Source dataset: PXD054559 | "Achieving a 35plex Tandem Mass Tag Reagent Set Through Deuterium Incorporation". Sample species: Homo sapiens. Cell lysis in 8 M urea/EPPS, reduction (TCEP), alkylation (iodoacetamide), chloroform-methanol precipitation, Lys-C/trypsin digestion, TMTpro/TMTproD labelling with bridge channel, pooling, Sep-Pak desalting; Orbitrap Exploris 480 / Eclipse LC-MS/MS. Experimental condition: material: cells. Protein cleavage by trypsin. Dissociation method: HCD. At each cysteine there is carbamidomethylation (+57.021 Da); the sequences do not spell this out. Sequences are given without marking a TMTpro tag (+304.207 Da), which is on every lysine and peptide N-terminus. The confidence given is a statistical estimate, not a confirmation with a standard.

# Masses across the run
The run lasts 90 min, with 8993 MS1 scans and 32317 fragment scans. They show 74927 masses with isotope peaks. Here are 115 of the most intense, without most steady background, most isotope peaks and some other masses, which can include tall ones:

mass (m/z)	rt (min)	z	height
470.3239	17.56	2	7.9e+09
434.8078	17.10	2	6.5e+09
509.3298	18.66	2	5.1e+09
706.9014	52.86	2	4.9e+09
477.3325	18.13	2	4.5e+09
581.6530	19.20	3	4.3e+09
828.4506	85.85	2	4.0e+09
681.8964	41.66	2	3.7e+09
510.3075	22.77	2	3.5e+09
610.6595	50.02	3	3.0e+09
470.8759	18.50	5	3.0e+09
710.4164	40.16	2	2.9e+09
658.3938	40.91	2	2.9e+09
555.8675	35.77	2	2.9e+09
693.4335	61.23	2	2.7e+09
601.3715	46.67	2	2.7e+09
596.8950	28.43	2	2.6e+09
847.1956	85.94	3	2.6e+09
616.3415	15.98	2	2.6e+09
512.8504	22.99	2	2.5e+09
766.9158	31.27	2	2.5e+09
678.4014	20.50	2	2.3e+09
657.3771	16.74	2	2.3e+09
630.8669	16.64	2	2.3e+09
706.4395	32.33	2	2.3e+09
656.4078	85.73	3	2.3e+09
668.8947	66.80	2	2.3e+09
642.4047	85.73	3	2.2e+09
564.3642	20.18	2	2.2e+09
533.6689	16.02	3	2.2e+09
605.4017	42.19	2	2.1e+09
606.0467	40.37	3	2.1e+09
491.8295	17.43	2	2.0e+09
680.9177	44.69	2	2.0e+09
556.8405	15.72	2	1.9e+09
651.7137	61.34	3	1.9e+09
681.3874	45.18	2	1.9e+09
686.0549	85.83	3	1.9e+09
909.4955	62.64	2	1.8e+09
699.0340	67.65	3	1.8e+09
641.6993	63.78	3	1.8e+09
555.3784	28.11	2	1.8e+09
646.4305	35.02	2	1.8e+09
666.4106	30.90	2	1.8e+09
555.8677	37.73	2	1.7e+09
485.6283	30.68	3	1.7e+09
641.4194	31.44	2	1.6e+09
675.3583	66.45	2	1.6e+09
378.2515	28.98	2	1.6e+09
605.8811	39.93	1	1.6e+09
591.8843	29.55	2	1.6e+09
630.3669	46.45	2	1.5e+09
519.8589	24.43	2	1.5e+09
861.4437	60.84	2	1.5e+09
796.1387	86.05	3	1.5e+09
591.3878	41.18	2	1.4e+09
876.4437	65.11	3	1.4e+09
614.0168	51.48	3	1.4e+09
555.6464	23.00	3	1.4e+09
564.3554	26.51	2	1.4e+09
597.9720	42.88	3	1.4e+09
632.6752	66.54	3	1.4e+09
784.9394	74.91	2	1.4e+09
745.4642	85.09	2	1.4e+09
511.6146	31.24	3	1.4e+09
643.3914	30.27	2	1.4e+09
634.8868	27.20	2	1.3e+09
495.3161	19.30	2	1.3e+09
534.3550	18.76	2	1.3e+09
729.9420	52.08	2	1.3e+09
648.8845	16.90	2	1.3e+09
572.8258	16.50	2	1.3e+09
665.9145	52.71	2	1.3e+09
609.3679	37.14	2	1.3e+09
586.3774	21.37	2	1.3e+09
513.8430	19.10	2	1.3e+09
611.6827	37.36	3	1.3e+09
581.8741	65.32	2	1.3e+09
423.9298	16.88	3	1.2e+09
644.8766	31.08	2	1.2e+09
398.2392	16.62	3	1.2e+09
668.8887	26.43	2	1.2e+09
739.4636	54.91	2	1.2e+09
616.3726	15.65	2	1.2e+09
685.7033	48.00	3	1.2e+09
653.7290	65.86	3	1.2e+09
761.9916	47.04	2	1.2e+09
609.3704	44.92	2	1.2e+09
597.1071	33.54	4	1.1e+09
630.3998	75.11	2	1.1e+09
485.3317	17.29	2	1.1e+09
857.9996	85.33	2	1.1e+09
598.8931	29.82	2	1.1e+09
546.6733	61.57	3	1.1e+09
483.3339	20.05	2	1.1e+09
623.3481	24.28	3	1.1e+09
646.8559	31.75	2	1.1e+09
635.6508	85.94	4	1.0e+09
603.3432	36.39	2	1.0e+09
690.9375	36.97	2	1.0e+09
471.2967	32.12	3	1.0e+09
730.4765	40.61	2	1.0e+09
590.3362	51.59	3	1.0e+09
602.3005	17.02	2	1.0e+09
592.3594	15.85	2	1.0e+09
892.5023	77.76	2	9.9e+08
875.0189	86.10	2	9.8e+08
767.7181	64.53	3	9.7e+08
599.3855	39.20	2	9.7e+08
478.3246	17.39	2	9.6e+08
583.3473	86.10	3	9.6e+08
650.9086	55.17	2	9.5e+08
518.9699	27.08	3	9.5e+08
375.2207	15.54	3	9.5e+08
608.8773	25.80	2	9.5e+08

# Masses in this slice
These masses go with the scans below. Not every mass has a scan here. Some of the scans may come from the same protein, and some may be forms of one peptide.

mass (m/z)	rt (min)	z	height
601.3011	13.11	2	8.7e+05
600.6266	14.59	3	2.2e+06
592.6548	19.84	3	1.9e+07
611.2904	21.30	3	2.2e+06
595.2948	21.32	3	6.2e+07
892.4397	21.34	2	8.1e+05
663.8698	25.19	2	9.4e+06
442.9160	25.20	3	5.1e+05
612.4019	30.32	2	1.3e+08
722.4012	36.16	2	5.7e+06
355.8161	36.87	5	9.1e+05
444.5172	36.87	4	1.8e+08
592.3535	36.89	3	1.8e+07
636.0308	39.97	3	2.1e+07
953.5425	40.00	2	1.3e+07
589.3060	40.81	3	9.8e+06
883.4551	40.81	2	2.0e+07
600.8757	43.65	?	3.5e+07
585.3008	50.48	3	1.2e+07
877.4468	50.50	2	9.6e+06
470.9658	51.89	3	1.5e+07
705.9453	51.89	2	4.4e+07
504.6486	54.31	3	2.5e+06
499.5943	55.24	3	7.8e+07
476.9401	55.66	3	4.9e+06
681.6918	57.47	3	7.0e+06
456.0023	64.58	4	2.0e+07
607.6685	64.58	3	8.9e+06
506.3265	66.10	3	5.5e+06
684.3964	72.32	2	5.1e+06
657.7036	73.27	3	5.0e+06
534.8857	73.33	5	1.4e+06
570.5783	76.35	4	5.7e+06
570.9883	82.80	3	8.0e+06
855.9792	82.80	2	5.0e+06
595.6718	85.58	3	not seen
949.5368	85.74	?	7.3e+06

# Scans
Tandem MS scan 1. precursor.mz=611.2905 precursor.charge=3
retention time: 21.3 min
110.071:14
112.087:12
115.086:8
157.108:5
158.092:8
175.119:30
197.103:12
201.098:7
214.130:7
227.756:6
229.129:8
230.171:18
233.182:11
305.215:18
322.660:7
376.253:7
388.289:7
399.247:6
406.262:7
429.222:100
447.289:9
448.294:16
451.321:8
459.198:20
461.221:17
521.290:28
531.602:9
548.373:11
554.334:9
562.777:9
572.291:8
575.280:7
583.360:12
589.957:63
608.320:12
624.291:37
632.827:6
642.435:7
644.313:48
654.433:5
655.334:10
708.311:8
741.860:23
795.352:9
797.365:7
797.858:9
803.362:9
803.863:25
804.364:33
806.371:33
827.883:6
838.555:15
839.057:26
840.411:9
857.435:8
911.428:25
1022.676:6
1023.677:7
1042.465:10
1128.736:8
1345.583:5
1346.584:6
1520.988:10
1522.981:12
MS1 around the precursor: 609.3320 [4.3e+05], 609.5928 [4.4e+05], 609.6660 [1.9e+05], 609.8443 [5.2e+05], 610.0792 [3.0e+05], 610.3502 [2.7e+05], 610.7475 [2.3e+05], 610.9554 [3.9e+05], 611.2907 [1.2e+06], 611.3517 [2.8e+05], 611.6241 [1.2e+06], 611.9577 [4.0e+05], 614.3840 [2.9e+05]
Possible sequences:
1. TDSTSDGRPAW(+31.99)M(+15.99)R | 0.85
2. something else | 0.15
Fragment matches: 112.087 (imm. R-NH3), 157.108 (y1-H2O), 158.092 (y1-NH3), 175.119 (y1), 305.215 (cleaved tag), 406.262 (b1), 429.222 (y7-CH4SO++), 461.221 (y7++), 521.290 (b2), 562.777 (b8++), 589.957 (precursor-CH4SO+++), 608.320 (b3), 644.313 (y5-CH4SO), 708.311 (y5), 857.435 (y7-CH4SO), 911.428 (b6)

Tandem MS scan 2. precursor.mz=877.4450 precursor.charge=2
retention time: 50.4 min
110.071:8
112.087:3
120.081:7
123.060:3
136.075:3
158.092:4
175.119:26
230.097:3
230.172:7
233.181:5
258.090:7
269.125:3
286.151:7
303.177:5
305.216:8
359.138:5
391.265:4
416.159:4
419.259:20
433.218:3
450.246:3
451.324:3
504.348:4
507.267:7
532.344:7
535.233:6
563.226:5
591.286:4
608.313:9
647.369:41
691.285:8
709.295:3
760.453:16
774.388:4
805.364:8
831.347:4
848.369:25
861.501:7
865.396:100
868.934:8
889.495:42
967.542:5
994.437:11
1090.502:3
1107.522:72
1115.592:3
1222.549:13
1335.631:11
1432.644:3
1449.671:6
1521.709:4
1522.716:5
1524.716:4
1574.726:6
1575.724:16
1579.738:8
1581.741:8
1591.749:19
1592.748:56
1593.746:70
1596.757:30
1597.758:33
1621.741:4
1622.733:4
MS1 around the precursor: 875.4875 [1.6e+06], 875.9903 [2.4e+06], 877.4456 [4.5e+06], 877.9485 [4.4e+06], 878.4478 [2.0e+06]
Possible sequences:
1. NLDLEPCTGFQR | 0.99
Fragment matches: 112.087 (imm. R-NH3), 120.081 (imm. F), 158.092 (y1-NH3), 175.119 (y1), 230.097 (int(PC-CO)), 258.090 (int(PC)), 286.151 (y2-NH3), 303.177 (y2), 305.216 (cleaved tag), 359.138 (int(PCT)), 391.265 (a1), 416.159 (int(PCTG)), 419.259 (b1), 433.218 (y3-NH3), 450.246 (y3), 504.348 (a2), 507.267 (y4), 532.344 (b2), 563.226 (int(PCTGF)), 591.286 (y5-NH3), 608.313 (y5), 647.369 (b3), 691.285 (int(PCTGFQ)), 760.453 (b4), 848.369 (y7-NH3), 861.501 (a5), 865.396 (y7), 868.934 (precursor-NH3++), 889.495 (b5), 994.437 (y8), 1090.502 (y9-NH3), 1107.522 (y9), 1222.549 (y10), 1335.631 (y11)

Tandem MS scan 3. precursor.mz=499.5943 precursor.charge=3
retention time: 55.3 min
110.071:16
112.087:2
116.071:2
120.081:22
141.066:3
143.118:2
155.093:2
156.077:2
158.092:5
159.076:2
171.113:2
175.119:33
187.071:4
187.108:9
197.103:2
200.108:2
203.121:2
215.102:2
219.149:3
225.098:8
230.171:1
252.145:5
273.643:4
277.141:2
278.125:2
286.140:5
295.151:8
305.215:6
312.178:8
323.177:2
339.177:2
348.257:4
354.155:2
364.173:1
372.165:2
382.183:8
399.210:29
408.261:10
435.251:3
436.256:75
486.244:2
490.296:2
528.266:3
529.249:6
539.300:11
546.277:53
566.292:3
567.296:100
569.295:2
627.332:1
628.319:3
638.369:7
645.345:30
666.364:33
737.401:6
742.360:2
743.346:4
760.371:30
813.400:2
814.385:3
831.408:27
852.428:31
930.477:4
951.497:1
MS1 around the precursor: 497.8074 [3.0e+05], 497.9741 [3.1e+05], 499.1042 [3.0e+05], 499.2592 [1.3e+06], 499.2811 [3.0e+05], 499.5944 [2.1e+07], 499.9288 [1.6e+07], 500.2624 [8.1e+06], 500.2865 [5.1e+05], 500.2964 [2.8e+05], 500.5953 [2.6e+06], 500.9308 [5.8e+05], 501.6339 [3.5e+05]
Possible sequences:
1. MMVADVFSHR | 0.99
Fragment matches: 110.071 (imm. H), 112.087 (imm. R-NH3), 120.081 (imm. F), 143.118 (int(VA-CO)), 158.092 (y1-NH3), 159.076 (int(AD-CO)), 171.113 (int(VA)), 175.119 (y1), 187.071 (int(AD)), 187.108 (int(DV-CO)), 197.103 (int(SH-CO)), 200.108 (y3++), 215.102 (int(DV)), 225.098 (int(SH)), 273.643 (y4++), 286.140 (int(VAD)), 295.151 (y2-NH3), 305.215 (cleaved tag), 312.178 (y2), 323.177 (y5++), 354.155 (int(FSH-H2O)), 372.165 (int(FSH)), 382.183 (y3-NH3), 399.210 (y3), 408.261 (a1), 436.256 (b1), 528.266 (y4-H2O), 529.249 (y4-NH3), 539.300 (a2), 546.277 (y4), 567.296 (b2), 627.332 (y5-H2O), 628.319 (y5-NH3), 638.369 (a3), 645.345 (y5), 666.364 (b3), 737.401 (b4), 742.360 (y6-H2O), 743.346 (y6-NH3), 760.371 (y6), 813.400 (y7-H2O), 814.385 (y7-NH3), 831.408 (y7), 852.428 (b5), 930.477 (y8), 951.497 (b6)

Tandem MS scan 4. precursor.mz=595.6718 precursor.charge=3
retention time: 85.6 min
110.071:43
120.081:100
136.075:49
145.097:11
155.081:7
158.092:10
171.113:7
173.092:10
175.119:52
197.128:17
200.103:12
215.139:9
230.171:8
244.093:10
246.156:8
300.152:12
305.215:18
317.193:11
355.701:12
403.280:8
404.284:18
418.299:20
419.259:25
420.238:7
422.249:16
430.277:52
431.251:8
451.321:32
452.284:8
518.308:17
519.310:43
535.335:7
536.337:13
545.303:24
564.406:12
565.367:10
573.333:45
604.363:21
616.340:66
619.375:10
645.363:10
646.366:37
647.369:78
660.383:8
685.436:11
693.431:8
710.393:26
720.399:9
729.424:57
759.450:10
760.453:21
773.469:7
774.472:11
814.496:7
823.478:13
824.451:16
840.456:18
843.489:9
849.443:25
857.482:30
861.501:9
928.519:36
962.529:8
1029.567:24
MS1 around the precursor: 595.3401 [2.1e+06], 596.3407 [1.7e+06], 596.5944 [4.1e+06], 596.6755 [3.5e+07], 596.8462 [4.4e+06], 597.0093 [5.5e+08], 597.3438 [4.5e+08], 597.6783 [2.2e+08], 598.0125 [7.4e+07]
Possible sequences:
1. NPGFEIIHGLLDR | 0.99
Fragment matches: 110.071 (imm. H), 120.081 (imm. F), 158.092 (y1-NH3), 175.119 (y1), 305.215 (cleaved tag), 355.701 (y6++), 419.259 (b1), 573.333 (b3), 710.393 (y6), 720.399 (b4), 823.478 (y7), 849.443 (b5), 962.529 (b6)

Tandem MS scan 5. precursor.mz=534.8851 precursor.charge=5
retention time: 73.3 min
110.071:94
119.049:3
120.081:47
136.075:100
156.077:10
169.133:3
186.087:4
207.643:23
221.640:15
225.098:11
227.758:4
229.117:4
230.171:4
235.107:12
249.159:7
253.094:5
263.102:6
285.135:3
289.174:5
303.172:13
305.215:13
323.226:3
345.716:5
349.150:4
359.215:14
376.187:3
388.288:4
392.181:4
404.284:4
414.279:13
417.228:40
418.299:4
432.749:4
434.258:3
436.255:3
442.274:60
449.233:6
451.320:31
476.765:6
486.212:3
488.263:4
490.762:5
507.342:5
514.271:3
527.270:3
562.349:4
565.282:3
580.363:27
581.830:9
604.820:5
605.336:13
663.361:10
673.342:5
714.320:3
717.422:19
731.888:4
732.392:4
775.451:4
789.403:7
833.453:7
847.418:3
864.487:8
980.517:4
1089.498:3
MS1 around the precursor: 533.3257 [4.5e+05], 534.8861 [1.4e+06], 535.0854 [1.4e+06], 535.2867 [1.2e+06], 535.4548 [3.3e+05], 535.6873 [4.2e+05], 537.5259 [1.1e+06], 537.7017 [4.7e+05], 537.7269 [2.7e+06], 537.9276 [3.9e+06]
Possible sequences:
1. HYLDFIN(+0.98)HYANLFHEK | 0.98
Fragment matches: 110.071 (imm. H), 120.081 (imm. F), 136.075 (imm. Y), 186.087 (int(AN)), 221.640 (b1++), 225.098 (int(N(+0.98)H-CO)), 229.117 (int(LD)), 235.107 (int(YA)), 253.094 (int(N(+0.98)H)), 263.102 (int(DF)), 285.135 (int(FH)), 303.172 (b2++), 305.215 (cleaved tag), 349.150 (int(YAN)), 359.215 (y3++), 376.187 (int(LDF)), 392.181 (int(YLD)), 414.279 (a1), 417.228 (b4++), 432.749 (y4++), 442.274 (b1), 449.233 (b8+++), 451.320 (y1), 486.212 (int(HYAN)), 488.263 (y9+++), 490.762 (b5++), 527.270 (b10+++), 562.349 (y2-H2O), 565.282 (b11+++), 580.363 (y2), 581.830 (y7++), 604.820 (b7++), 605.336 (b2), 663.361 (y8++), 673.342 (b8++), 717.422 (y3), 731.888 (y9++), 732.392 (y9++ isotope), 789.403 (y10++), 833.453 (b4), 847.418 (b11++), 864.487 (y4), 980.517 (b5)

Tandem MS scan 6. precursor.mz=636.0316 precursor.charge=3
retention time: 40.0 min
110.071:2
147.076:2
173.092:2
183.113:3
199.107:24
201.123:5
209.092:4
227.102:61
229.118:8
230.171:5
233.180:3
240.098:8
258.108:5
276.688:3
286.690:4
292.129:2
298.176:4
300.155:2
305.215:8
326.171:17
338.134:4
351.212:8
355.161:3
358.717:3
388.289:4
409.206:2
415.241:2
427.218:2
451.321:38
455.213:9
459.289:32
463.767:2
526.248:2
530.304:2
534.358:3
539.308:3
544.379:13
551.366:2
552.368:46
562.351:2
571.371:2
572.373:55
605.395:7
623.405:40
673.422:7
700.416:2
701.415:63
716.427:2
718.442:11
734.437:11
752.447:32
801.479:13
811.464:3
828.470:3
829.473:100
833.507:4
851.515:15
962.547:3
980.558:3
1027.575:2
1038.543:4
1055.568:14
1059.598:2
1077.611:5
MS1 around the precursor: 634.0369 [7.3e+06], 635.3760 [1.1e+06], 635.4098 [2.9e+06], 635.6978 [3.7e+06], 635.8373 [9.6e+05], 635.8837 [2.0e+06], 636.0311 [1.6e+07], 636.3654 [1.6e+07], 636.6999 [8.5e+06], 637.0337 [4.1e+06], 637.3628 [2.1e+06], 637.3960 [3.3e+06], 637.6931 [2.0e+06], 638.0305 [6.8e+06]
Possible sequences:
1. PGLEQPEVEATK | 0.99
Fragment matches: 173.092 (int(AT)), 199.107 (int(PE-CO)), 201.123 (int(EV-CO)), 209.092 (int(PE-H2O)), 227.102 (int(PE)), 229.118 (int(EV)), 240.098 (int(EQ-H2O)), 258.108 (int(EQ)), 276.688 (y2++), 300.155 (int(GLE)), 305.215 (cleaved tag), 326.171 (int(PEV)), 355.161 (int(EQP)), 451.321 (y1), 455.213 (int(PEVE)), 459.289 (b2), 526.248 (int(PEVEA)), 530.304 (y7-H2O++), 534.358 (y2-H2O), 539.308 (y7++), 544.379 (a3), 552.368 (y2), 572.373 (b3), 605.395 (y3-H2O), 623.405 (y3), 673.422 (a4), 701.415 (b4), 734.437 (y4-H2O), 752.447 (y4), 801.479 (a5), 811.464 (b5-H2O), 829.473 (b5), 833.507 (y5-H2O), 851.515 (y5), 962.547 (y6-H2O), 980.558 (y6), 1027.575 (a7), 1038.543 (b7-NH3), 1055.568 (b7), 1059.598 (y7-H2O), 1077.611 (y7)

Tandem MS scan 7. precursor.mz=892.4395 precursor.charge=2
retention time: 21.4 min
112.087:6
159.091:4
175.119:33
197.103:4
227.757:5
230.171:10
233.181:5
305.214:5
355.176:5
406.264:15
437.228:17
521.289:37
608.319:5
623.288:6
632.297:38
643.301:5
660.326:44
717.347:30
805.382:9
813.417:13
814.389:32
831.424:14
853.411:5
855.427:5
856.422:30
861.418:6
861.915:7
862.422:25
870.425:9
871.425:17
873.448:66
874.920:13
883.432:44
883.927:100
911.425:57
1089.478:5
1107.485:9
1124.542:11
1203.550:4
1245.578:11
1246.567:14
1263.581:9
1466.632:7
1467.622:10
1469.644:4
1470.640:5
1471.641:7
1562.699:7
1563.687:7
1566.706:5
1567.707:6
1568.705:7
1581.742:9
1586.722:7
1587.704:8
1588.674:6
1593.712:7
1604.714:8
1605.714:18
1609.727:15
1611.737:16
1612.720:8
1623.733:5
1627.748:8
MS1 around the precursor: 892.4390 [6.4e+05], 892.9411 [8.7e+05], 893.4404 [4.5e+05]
Relative to scan 1, this peptide measures about 47.99 Da lighter. The peaks in common include scan 1's b1, b2, b3, b6 and y1. Shifted by that mass, divided by the ion's charge: scan 1's y5 to 660.326, y7++ to 437.228.
Possible sequences:
1. TDSTSDGRPAWMR | 0.99
Fragment matches: 112.087 (imm. R-NH3), 159.091 (imm. W), 175.119 (y1), 305.214 (cleaved tag), 355.176 (int(PAW)), 406.264 (b1), 437.228 (y7++), 521.289 (b2), 608.319 (b3), 623.288 (y11-H2O++), 632.297 (y11++), 643.301 (y5-NH3), 660.326 (y5), 805.382 (b12++), 856.422 (y7-NH3), 873.448 (y7), 883.432 (precursor-H2O++), 883.927 (precursor-NH3++), 911.425 (b6), 1124.542 (b8), 1245.578 (y11-H2O), 1246.567 (y11-NH3), 1263.581 (y11)

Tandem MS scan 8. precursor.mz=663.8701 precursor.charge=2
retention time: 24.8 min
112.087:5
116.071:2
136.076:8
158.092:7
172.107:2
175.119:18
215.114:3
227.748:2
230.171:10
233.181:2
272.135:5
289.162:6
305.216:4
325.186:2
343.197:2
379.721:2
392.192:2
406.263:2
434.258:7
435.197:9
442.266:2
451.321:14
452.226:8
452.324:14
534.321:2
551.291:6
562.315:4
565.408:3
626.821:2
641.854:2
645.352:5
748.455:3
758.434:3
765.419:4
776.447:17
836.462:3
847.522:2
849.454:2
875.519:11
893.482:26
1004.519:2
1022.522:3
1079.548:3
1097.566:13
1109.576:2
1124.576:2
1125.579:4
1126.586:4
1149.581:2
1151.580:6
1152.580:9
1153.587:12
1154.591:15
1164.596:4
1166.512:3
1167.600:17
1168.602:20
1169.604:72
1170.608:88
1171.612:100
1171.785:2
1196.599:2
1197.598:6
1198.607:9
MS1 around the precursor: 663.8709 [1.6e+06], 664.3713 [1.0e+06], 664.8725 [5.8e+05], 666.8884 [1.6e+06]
Possible sequences:
1. EGATLVYGGR | 0.99
Fragment matches: 112.087 (imm. R-NH3), 136.076 (imm. Y), 158.092 (y1-NH3), 175.119 (y1), 215.114 (y2-NH3), 272.135 (y3-NH3), 289.162 (y3), 305.216 (cleaved tag), 343.197 (int(GATL)), 406.263 (a1), 434.258 (b1), 435.197 (y4-NH3), 452.226 (y4), 534.321 (a3), 551.291 (y5), 562.315 (b3), 645.352 (b4-H2O), 748.455 (a5), 758.434 (b5-H2O), 765.419 (y7), 776.447 (b5), 836.462 (y8), 847.522 (a6), 875.519 (b6), 893.482 (y9)

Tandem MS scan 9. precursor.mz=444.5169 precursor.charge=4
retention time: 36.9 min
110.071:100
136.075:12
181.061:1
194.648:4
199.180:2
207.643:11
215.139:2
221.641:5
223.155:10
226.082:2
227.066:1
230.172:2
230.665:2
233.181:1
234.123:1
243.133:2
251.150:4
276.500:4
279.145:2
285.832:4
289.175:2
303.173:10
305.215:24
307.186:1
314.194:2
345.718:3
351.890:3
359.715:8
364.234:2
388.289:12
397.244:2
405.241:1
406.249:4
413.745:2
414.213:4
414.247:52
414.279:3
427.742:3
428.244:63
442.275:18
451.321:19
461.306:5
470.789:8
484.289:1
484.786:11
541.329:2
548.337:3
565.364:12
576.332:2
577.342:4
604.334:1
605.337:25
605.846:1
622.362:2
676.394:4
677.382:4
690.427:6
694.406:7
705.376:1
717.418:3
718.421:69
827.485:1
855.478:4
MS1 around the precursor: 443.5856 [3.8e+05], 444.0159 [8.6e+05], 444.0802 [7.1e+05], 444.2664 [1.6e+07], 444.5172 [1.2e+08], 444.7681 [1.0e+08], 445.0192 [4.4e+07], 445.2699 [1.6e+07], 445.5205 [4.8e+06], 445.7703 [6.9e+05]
Possible sequences:
1. HYLHIIENK | 0.99
Fragment matches: 110.071 (imm. H), 136.075 (imm. Y), 215.139 (int(IE-CO)), 221.641 (b1++), 223.155 (int(LH-CO)), 243.133 (int(IE)), 251.150 (int(LH)), 285.832 (b4+++), 303.173 (b2++), 305.215 (cleaved tag), 359.715 (b3++), 364.234 (int(LHI)), 414.213 (int(YLH)), 414.279 (a1), 428.244 (b4++), 442.275 (b1), 451.321 (y1), 484.786 (b5++), 541.329 (b6++), 548.337 (y2-NH3), 565.364 (y2), 577.342 (a2), 605.337 (b2), 605.846 (b7++), 676.394 (y3-H2O), 677.382 (y3-NH3), 690.427 (a3), 694.406 (y3), 718.421 (b3), 827.485 (a4), 855.478 (b4)

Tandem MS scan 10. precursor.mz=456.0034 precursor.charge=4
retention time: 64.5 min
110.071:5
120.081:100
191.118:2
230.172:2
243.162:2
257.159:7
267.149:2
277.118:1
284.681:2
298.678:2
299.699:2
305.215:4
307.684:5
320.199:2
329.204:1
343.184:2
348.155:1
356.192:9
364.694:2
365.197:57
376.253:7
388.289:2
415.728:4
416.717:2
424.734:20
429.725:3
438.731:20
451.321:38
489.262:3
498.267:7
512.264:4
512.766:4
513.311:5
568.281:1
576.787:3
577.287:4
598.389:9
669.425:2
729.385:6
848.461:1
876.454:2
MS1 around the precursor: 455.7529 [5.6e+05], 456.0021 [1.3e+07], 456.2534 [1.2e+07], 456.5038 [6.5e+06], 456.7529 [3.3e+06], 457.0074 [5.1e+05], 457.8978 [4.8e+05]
Possible sequences:
1. AHTDFFEAFK | 0.99
Fragment matches: 110.071 (imm. H), 120.081 (imm. F), 257.159 (b2++), 277.118 (int(FE)), 298.678 (b3-H2O++), 299.699 (y2++), 305.215 (cleaved tag), 307.684 (b3++), 348.155 (int(FEA)), 356.192 (b4-H2O++), 365.197 (b4++), 376.253 (b1), 429.725 (b5-H2O++), 438.731 (b5++), 451.321 (y1), 512.264 (b6++), 512.766 (b6++ isotope), 513.311 (b2), 576.787 (b7++), 577.287 (b7++ isotope), 598.389 (y2), 669.425 (y3), 729.385 (b4), 848.461 (a5), 876.454 (b5)

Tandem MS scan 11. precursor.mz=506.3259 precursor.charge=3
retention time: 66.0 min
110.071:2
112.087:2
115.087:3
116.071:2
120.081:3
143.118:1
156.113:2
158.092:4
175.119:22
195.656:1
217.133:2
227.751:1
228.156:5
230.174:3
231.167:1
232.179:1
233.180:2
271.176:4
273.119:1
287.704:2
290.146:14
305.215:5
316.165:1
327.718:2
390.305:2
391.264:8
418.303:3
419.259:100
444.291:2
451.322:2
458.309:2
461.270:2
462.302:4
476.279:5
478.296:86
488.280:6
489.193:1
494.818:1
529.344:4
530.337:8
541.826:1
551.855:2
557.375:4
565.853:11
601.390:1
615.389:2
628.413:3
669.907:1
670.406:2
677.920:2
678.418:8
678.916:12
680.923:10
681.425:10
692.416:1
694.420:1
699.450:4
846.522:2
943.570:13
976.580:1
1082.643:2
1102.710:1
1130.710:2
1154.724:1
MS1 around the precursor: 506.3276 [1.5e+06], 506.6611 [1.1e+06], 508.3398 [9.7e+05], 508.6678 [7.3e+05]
Possible sequences:
1. IRPFAVAAVLR | 0.99
Fragment matches: 112.087 (imm. R-NH3), 120.081 (imm. F), 158.092 (y1-NH3), 175.119 (y1), 271.176 (y2-NH3), 287.704 (b2++), 305.215 (cleaved tag), 316.165 (int(PFA)), 327.718 (b3-NH3++), 390.305 (a1), 418.303 (b1), 458.309 (y4), 494.818 (b6++), 529.344 (y5), 530.337 (b7++), 541.826 (y10-NH3++), 557.375 (b2-NH3), 565.853 (b8++), 615.389 (b9++), 628.413 (y6), 699.450 (y7), 846.522 (y8), 943.570 (y9), 1082.643 (y10-NH3), 1102.710 (a8), 1130.710 (b8)

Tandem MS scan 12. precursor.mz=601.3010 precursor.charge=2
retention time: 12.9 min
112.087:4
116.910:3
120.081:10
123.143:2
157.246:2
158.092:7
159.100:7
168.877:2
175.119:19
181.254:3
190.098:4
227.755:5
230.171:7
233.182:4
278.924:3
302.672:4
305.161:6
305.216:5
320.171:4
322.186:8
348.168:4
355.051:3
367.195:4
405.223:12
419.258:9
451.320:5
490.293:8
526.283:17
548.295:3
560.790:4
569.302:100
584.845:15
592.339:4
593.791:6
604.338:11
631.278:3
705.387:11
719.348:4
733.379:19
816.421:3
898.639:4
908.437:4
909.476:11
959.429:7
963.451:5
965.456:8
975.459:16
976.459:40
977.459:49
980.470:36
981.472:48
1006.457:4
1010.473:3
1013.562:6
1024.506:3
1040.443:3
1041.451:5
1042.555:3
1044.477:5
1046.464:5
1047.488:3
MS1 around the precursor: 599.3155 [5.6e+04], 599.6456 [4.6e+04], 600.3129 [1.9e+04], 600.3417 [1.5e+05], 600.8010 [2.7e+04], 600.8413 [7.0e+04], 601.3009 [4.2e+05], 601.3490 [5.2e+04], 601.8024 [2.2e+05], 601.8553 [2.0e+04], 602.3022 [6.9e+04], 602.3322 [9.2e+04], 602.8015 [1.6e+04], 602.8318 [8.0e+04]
Possible sequences:
1. NANEM(+15.99)FR | 0.85
2. something else | 0.15
Fragment matches: 112.087 (imm. R-NH3), 120.081 (imm. F), 158.092 (y1-NH3), 175.119 (y1), 305.161 (y2-NH3), 305.216 (cleaved tag), 322.186 (y2), 405.223 (y3-CH4SO), 419.258 (b1), 490.293 (b2), 569.302 (precursor-CH4SO++), 604.338 (b3), 705.387 (a4), 719.348 (y6-CH4SO), 733.379 (b4), 816.421 (b5-CH4SO)

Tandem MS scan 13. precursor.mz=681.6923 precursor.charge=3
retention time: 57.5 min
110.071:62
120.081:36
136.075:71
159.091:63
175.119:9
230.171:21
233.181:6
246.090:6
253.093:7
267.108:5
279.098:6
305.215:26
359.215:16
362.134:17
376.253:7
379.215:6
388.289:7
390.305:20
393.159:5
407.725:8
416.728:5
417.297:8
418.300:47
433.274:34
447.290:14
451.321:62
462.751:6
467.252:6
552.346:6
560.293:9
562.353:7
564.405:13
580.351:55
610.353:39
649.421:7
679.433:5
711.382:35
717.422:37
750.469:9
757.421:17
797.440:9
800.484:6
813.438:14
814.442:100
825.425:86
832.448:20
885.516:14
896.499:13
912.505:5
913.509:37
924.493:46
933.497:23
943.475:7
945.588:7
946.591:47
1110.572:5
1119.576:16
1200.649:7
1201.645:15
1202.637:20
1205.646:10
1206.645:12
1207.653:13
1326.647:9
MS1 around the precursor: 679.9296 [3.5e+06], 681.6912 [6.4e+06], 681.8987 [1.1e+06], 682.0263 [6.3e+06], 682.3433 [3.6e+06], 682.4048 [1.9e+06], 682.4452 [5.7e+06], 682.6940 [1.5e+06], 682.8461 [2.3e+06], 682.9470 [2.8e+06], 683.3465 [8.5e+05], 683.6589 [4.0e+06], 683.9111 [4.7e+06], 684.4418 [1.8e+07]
Possible sequences:
1. QFMNVWTDHEK | 0.99
Fragment matches: 110.071 (imm. H), 120.081 (imm. F), 159.091 (imm. W), 246.090 (int(MN)), 253.093 (int(DH)), 267.108 (int(HE)), 305.215 (cleaved tag), 359.215 (y3++), 393.159 (int(FMN)), 407.725 (y4-H2O++), 416.728 (y4++), 433.274 (b1), 451.321 (y1), 467.252 (y5++), 552.346 (a2), 560.293 (y6++), 562.353 (y2-H2O), 711.382 (b3), 717.422 (y3), 814.442 (y4-H2O), 825.425 (b4), 832.448 (y4), 896.499 (a5), 924.493 (b5), 933.497 (y5), 1110.572 (b6), 1119.576 (y6), 1326.647 (b8)

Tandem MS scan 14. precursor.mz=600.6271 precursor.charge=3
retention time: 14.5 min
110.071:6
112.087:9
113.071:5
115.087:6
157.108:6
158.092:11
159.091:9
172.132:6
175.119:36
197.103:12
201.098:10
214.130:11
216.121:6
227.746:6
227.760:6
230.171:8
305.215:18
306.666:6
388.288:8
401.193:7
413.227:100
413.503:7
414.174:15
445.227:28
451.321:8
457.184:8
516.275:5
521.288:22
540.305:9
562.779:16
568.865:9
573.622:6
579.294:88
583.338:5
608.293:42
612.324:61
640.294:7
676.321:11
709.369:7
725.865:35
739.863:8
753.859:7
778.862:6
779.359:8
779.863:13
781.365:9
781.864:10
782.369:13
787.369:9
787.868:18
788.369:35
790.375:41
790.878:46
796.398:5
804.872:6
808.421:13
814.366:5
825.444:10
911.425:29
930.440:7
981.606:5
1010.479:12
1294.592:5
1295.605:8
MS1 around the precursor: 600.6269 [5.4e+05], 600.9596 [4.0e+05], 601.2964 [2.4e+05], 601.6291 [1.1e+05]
Against scan 7, the neutral mass is about 16.00 Da heavier. The peaks in common include that scan's b2, b6 and y1. Shifted by that mass, divided by the ion's charge: that scan's y5 to 676.321, y7++ to 445.227, y11++ to 640.294.
Possible sequences:
1. TDSTSDGRPAWM(+15.99)R | 0.99
Fragment matches: 112.087 (imm. R-NH3), 157.108 (y1-H2O), 158.092 (y1-NH3), 159.091 (imm. W), 175.119 (y1), 305.215 (cleaved tag), 413.227 (y7-CH4SO++), 445.227 (y7++), 521.288 (b2), 562.779 (b8++), 579.294 (precursor-CH4SO+++), 608.293 (y11-CH4SO++), 612.324 (y5-CH4SO), 640.294 (y11++), 676.321 (y5), 709.369 (b4), 739.863 (b11++), 796.398 (b5), 804.872 (b12-NH3++), 825.444 (y7-CH4SO), 911.425 (b6)

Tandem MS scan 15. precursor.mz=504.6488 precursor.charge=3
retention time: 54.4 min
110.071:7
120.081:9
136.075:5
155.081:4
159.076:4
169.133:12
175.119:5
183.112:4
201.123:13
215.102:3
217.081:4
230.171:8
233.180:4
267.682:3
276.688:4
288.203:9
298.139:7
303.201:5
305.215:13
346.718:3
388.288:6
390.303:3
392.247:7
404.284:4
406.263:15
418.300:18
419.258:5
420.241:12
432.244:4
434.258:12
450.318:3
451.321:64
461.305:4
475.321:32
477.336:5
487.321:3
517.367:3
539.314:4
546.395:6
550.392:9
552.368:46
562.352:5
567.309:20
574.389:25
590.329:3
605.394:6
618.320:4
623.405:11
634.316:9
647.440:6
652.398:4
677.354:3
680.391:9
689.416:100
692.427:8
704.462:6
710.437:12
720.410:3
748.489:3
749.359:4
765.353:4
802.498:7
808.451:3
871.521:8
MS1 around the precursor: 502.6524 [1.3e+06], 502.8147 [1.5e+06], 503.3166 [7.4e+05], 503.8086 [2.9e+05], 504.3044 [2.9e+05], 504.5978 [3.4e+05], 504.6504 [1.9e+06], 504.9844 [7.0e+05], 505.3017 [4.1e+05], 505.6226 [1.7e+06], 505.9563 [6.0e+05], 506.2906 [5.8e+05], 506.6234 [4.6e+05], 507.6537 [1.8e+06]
Possible sequences:
1. LGVDISATK | 0.99
Fragment matches: 159.076 (int(SA)), 183.112 (int(IS-H2O)), 201.123 (int(IS)), 215.102 (int(VD)), 267.682 (y2-H2O++), 276.688 (y2++), 303.201 (y3-H2O++), 305.215 (cleaved tag), 346.718 (y4-H2O++), 390.303 (a1), 418.300 (b1), 451.321 (y1), 475.321 (b2), 539.314 (y8-NH3++), 546.395 (a3), 552.368 (y2), 574.389 (b3), 605.394 (y3-H2O), 623.405 (y3), 689.416 (b4), 692.427 (y4-H2O), 710.437 (y4), 802.498 (b5), 871.521 (b6-H2O)

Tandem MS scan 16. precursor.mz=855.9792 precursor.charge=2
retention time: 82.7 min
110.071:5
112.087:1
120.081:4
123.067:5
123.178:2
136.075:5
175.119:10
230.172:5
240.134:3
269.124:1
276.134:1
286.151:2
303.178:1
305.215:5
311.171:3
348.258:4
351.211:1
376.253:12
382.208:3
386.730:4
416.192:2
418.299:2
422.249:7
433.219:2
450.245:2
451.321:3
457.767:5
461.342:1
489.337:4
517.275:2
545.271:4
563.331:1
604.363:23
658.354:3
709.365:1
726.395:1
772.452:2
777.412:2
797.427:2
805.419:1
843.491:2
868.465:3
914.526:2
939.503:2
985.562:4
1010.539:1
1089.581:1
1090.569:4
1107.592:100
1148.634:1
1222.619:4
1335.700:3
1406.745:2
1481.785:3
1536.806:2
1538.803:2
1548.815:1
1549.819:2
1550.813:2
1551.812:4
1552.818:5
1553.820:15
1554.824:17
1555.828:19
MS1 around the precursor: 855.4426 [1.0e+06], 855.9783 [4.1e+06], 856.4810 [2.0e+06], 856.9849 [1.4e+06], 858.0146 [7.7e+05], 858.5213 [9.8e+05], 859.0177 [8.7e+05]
Possible sequences:
1. ALDPAAAAYLFQR | 0.99
Fragment matches: 112.087 (imm. R-NH3), 120.081 (imm. F), 136.075 (imm. Y), 175.119 (y1), 240.134 (int(PAA)), 276.134 (int(FQ)), 286.151 (y2-NH3), 303.178 (y2), 305.215 (cleaved tag), 311.171 (int(PAAA)), 348.258 (a1), 376.253 (b1), 382.208 (int(PAAAA)), 433.219 (y3-NH3), 450.245 (y3), 461.342 (a2), 489.337 (b2), 545.271 (int(PAAAAY)), 563.331 (y4), 604.363 (b3), 709.365 (y5-NH3), 726.395 (y5), 772.452 (b5), 797.427 (y6), 843.491 (b6), 868.465 (y7), 914.526 (b7), 939.503 (y8), 985.562 (b8), 1010.539 (y9), 1090.569 (y10-NH3), 1107.592 (y10), 1148.634 (b9), 1222.619 (y11), 1335.700 (y12)

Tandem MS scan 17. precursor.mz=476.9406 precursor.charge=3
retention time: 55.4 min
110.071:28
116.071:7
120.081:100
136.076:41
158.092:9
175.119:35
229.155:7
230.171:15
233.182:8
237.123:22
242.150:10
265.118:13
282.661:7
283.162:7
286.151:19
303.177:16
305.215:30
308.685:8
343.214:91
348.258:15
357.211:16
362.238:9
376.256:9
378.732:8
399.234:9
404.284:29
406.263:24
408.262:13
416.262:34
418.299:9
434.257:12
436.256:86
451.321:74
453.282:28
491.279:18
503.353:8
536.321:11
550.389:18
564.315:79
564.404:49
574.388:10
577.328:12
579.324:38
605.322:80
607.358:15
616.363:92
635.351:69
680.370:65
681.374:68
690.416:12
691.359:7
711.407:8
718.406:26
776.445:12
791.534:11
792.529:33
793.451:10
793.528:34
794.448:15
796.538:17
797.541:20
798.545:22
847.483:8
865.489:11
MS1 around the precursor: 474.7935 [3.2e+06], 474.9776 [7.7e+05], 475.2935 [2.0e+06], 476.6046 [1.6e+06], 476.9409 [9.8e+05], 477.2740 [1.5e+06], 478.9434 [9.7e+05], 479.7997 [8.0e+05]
Possible sequences:
1. MQALTYLQR as its M+1 isotope | 0.99
Fragment matches: 136.076 (imm. Y), 158.092 (y1-NH3), 175.119 (y1), 286.151 (y2-NH3), 303.177 (y2), 305.215 (cleaved tag), 399.234 (y3-NH3), 408.262 (a1), 416.262 (y3), 436.256 (b1), 536.321 (a2), 564.315 (b2), 579.324 (y4), 607.358 (a3), 635.351 (b3), 680.370 (y5), 681.374 (y5 isotope), 793.451 (y6), 794.448 (y6 isotope)

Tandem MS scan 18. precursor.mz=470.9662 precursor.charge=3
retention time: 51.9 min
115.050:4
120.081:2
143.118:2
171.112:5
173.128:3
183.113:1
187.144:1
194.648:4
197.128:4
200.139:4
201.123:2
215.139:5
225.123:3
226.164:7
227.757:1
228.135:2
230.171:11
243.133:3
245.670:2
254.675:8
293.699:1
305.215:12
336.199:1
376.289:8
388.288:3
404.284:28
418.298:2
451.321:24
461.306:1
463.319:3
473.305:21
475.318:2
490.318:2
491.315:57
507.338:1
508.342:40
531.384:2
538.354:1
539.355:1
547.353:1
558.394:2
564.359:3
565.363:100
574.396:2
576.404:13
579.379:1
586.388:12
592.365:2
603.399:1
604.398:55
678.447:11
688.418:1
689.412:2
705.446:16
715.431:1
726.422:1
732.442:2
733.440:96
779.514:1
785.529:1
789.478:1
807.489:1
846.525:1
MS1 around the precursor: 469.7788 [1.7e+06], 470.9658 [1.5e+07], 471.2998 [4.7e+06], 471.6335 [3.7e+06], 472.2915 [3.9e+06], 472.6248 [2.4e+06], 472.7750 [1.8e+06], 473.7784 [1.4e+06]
Possible sequences:
1. VSLELGGK | 0.99
Fragment matches: 115.050 (int(GG)), 143.118 (int(LG-CO)), 171.112 (int(LG)), 173.128 (int(SL-CO)), 183.113 (int(SL-H2O)), 201.123 (int(SL)), 215.139 (int(LE-CO)), 225.123 (int(LE-H2O)), 226.164 (y1++), 228.135 (int(LGG)), 243.133 (int(LE)), 254.675 (y2++), 305.215 (cleaved tag), 376.289 (a1), 404.284 (b1), 451.321 (y1), 463.319 (a2), 473.305 (b2-H2O), 491.315 (b2), 508.342 (y2), 547.353 (y3-H2O), 565.363 (y3), 576.404 (a3), 586.388 (b3-H2O), 604.398 (b3), 678.447 (y4), 705.446 (a4), 715.431 (b4-H2O), 733.440 (b4), 789.478 (y5-H2O), 807.489 (y5), 846.525 (b5)

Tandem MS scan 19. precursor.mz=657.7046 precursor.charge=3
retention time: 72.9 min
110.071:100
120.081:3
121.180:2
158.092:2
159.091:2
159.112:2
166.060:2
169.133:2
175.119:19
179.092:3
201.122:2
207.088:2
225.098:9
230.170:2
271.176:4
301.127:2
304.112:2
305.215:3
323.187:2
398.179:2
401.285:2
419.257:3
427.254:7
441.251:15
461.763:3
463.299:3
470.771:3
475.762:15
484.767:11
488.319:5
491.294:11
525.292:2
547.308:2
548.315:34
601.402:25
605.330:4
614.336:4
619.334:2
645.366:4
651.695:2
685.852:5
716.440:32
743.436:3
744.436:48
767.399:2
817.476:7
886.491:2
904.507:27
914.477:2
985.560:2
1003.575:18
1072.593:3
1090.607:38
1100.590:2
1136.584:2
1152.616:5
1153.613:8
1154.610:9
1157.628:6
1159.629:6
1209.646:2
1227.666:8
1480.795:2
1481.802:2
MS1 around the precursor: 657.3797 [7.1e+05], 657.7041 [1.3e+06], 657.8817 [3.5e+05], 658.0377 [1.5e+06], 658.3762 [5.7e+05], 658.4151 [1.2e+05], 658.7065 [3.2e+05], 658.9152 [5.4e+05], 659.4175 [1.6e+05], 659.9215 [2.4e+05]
Possible sequences:
1. WGPVHSVSTDISLLR | 0.99
Fragment matches: 110.071 (imm. H), 158.092 (y1-NH3), 159.091 (imm. W), 175.119 (y1), 201.122 (int(IS)), 207.088 (int(HS-H2O)), 225.098 (int(HS)), 271.176 (y2-NH3), 304.112 (int(STD)), 305.215 (cleaved tag), 401.285 (y3), 441.251 (b5++), 463.299 (a1), 475.762 (b6-H2O++), 484.767 (b6++), 488.319 (y4), 491.294 (b1), 525.292 (b7-H2O++), 548.315 (b2), 601.402 (y5), 605.330 (y11-H2O++), 614.336 (y11++), 619.334 (b9-H2O++), 645.366 (b3), 651.695 (precursor-H2O+++), 685.852 (b10++), 716.440 (a4), 744.436 (b4), 817.476 (y7), 886.491 (y8-H2O), 904.507 (y8), 985.560 (y9-H2O), 1003.575 (y9), 1072.593 (y10-H2O), 1090.607 (y10), 1209.646 (y11-H2O), 1227.666 (y11), 1480.795 (y14), 1481.802 (y14 isotope)

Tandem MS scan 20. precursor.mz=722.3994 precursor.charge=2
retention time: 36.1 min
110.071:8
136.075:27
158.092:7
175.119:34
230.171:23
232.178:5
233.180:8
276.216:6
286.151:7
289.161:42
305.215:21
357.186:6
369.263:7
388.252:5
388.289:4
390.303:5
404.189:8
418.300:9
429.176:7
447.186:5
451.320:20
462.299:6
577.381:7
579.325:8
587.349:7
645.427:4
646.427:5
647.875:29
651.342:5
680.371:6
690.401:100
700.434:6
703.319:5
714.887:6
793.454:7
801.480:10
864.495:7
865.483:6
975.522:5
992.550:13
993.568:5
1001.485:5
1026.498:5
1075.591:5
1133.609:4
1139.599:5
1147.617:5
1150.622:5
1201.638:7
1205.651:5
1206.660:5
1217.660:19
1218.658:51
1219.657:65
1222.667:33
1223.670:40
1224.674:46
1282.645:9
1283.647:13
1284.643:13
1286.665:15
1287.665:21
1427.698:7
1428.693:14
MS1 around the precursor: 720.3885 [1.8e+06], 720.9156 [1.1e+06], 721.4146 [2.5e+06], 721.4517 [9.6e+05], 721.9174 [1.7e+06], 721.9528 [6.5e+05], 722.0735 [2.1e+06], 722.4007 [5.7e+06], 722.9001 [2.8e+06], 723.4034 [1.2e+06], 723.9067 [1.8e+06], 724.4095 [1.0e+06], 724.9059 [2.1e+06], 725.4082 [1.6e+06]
Possible sequences:
1. M(+15.99)QALTYLQR | 0.90
Fragment matches: 136.075 (imm. Y), 158.092 (y1-NH3), 175.119 (y1), 286.151 (y2-NH3), 305.215 (cleaved tag), 579.325 (y4), 587.349 (b3-CH4SO), 651.342 (b3), 680.371 (y5), 690.401 (precursor-CH4SO++), 700.434 (b4-CH4SO), 793.454 (y6), 801.480 (b5-CH4SO), 864.495 (y7), 865.483 (b5), 975.522 (y8-NH3), 992.550 (y8)

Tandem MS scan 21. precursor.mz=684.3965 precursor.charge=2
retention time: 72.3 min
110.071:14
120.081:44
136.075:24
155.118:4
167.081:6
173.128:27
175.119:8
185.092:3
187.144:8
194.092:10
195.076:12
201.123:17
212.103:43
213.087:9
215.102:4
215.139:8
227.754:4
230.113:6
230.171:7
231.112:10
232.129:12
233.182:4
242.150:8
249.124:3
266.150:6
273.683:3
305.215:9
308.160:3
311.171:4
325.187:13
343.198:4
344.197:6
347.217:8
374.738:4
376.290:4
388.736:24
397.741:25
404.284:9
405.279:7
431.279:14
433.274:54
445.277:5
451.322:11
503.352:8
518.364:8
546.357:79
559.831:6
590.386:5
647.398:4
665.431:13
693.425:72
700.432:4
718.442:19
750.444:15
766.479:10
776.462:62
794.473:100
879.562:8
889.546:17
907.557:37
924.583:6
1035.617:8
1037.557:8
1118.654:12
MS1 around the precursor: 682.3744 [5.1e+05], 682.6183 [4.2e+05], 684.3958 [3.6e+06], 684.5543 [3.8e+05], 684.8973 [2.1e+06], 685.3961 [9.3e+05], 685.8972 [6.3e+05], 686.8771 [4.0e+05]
Possible sequences:
1. QLFTLQTVN | 0.99
Fragment matches: 120.081 (imm. F), 173.128 (int(TV-CO)), 187.144 (int(TL-CO)), 201.123 (int(TV)), 212.103 (int(QT-H2O)), 215.102 (y2-NH3), 215.139 (int(TL)), 230.113 (int(QT)), 231.112 (int(FT-H2O)), 232.129 (y2), 242.150 (int(LQ)), 249.124 (int(FT)), 305.215 (cleaved tag), 325.187 (int(TLQ-H2O)), 343.198 (int(TLQ)), 405.279 (a1), 433.274 (b1), 518.364 (a2), 546.357 (b2), 665.431 (a3), 693.425 (b3), 766.479 (a4), 776.462 (b4-H2O), 794.473 (b4), 879.562 (a5), 889.546 (b5-H2O), 907.557 (b5), 1035.617 (b6), 1118.654 (b7-H2O)

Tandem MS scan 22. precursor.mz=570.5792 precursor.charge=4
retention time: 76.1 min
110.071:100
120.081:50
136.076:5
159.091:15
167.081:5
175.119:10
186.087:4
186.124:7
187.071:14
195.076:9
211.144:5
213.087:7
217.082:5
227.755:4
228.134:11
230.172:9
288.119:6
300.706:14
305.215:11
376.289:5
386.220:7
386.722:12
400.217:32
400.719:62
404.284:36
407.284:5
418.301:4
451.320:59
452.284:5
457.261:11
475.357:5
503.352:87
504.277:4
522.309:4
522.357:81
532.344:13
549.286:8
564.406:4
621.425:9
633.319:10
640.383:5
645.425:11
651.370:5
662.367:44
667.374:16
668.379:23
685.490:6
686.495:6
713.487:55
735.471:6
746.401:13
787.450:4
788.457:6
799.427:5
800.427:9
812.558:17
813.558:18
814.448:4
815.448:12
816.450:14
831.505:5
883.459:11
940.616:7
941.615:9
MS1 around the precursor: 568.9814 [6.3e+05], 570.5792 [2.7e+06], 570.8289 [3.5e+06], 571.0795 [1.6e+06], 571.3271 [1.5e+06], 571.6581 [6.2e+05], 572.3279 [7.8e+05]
Possible sequences:
1. VVPLVQMGETDANVAK | 0.99
Fragment matches: 288.119 (int(GET)), 305.215 (cleaved tag), 376.289 (a1), 404.284 (b1), 451.320 (y1), 475.357 (a2), 503.352 (b2), 522.357 (y2), 621.425 (y3), 685.490 (a4), 713.487 (b4), 735.471 (y4), 812.558 (b5), 940.616 (b6)

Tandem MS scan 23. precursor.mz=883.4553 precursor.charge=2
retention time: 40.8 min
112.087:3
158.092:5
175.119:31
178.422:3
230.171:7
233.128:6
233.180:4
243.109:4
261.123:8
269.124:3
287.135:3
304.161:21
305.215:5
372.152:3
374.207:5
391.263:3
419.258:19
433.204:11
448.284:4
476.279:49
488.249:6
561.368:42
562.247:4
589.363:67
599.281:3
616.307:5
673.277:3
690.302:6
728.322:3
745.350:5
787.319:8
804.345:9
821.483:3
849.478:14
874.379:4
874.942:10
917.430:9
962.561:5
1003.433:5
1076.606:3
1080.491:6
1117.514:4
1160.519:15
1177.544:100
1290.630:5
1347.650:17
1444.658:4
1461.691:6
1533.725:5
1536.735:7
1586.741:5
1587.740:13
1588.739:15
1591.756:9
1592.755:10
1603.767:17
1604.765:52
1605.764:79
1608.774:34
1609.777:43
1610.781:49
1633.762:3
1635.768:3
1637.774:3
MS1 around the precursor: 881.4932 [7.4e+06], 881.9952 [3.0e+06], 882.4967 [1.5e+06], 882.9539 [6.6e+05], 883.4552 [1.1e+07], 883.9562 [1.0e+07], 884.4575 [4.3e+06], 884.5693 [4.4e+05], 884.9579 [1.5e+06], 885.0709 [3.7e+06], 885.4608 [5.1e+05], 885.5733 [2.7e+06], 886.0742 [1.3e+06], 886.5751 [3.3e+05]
Possible sequences:
1. NGIPYLNQEEER | 0.99
Fragment matches: 112.087 (imm. R-NH3), 158.092 (y1-NH3), 175.119 (y1), 233.128 (int(PY-CO)), 243.109 (int(NQ)), 261.123 (int(PY)), 287.135 (y2-NH3), 304.161 (y2), 305.215 (cleaved tag), 372.152 (int(NQE)), 374.207 (int(IPY)), 391.263 (a1), 419.258 (b1), 433.204 (y3), 448.284 (a2), 476.279 (b2), 488.249 (int(PYLN)), 561.368 (a3), 562.247 (y4), 589.363 (b3), 616.307 (int(PYLNQ)), 673.277 (y5-NH3), 690.302 (y5), 745.350 (int(PYLNQE)), 787.319 (y6-NH3), 804.345 (y6), 821.483 (a5), 849.478 (b5), 874.942 (precursor-NH3++), 917.430 (y7), 962.561 (b6), 1076.606 (b7), 1080.491 (y8), 1160.519 (y9-NH3), 1177.544 (y9), 1290.630 (y10), 1347.650 (y11)

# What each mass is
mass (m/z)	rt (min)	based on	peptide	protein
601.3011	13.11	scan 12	NANEM(+15.99)FR	DYNC1H1
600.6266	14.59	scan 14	TDSTSDGRPAWM(+15.99)R	DYNC1H1
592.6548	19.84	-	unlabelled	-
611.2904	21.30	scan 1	TDSTSDGRPAW(+31.99)M(+15.99)R	DYNC1H1
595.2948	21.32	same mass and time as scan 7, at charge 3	TDSTSDGRPAWMR	DYNC1H1
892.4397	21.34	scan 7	TDSTSDGRPAWMR	DYNC1H1
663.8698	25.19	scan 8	EGATLVYGGR	ALDH1L2
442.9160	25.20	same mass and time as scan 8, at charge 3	EGATLVYGGR	ALDH1L2
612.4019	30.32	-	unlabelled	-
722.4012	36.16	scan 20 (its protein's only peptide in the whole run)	M(+15.99)QALTYLQR	GBF1 (rests on one peptide)
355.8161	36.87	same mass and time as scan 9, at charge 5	HYLHIIENK	FARSB
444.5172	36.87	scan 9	HYLHIIENK	FARSB
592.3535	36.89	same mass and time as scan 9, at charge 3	HYLHIIENK	FARSB
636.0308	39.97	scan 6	PGLEQPEVEATK	MVK
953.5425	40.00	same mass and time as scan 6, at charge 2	PGLEQPEVEATK	MVK
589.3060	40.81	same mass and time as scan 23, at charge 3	NGIPYLNQEEER	PARN
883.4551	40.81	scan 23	NGIPYLNQEEER	PARN
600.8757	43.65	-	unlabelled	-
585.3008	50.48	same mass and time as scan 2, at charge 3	NLDLEPCTGFQR	PARN
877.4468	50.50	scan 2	NLDLEPCTGFQR	PARN
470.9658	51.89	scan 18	VSLELGGK	ALDH1L2 (or a close relative)
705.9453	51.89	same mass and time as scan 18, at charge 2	VSLELGGK	ALDH1L2 (or a close relative)
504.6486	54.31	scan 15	LGVDISATK	FARSB
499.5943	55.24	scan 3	MMVADVFSHR	USP11
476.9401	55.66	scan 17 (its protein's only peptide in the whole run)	MQALTYLQR as its M+1 isotope	GBF1 (rests on one peptide)
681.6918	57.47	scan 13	QFMNVWTDHEK	NCOR1
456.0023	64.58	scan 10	AHTDFFEAFK	COPS2
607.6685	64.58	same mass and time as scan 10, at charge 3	AHTDFFEAFK	COPS2
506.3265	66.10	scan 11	IRPFAVAAVLR	FARSB
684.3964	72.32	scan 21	QLFTLQTVN	USP11
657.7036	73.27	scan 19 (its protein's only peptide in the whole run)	WGPVHSVSTDISLLR	SECISBP2 (rests on one peptide)
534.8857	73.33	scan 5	HYLDFIN(+0.98)HYANLFHEK	DYNC1H1
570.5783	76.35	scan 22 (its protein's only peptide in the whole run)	VVPLVQMGETDANVAK	MMAB (rests on one peptide)
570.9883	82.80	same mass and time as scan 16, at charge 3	ALDPAAAAYLFQR	NCOR1
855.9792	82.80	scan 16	ALDPAAAAYLFQR	NCOR1
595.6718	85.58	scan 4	NPGFEIIHGLLDR	FARSB
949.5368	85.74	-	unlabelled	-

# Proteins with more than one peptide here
- Scans 1, 5, 7, 12 and 14: 3 peptides of Cytoplasmic dynein 1 heavy chain 1 (DYNC1H1, Q14204). These scans cover residues 577-583, 3175-3190 and 4366-4378 of its 4646 residues.
- Scans 2 and 23: 2 peptides of Poly(A)-specific ribonuclease PARN (PARN, O95453). These scans cover residues 129-140 and 199-210 of its 639 residues.
- Scans 3 and 21: 2 peptides of Ubiquitin carboxyl-terminal hydrolase 11 (USP11, P51784). These scans cover residues 540-549 and 715-723 of its 963 residues.
- Scans 4, 9, 11 and 15: 4 peptides of Phenylalanine--tRNA ligase beta subunit (FARSB, Q9NSD9). These scans cover residues 117-127, 209-217, 427-435 and 505-517 of its 589 residues.
- Scans 8 and 18: 2 peptides of Mitochondrial 10-formyltetrahydrofolate dehydrogenase (ALDH1L2, Q3SY69). These scans cover residues 691-698 and 789-798 of its 923 residues. 1 of the peptides could also come from a close relative.
- Scans 13 and 16: 2 peptides of Nuclear receptor corepressor 1 (NCOR1, O75376). These scans cover residues 435-445 and 1577-1589 of its 2440 residues.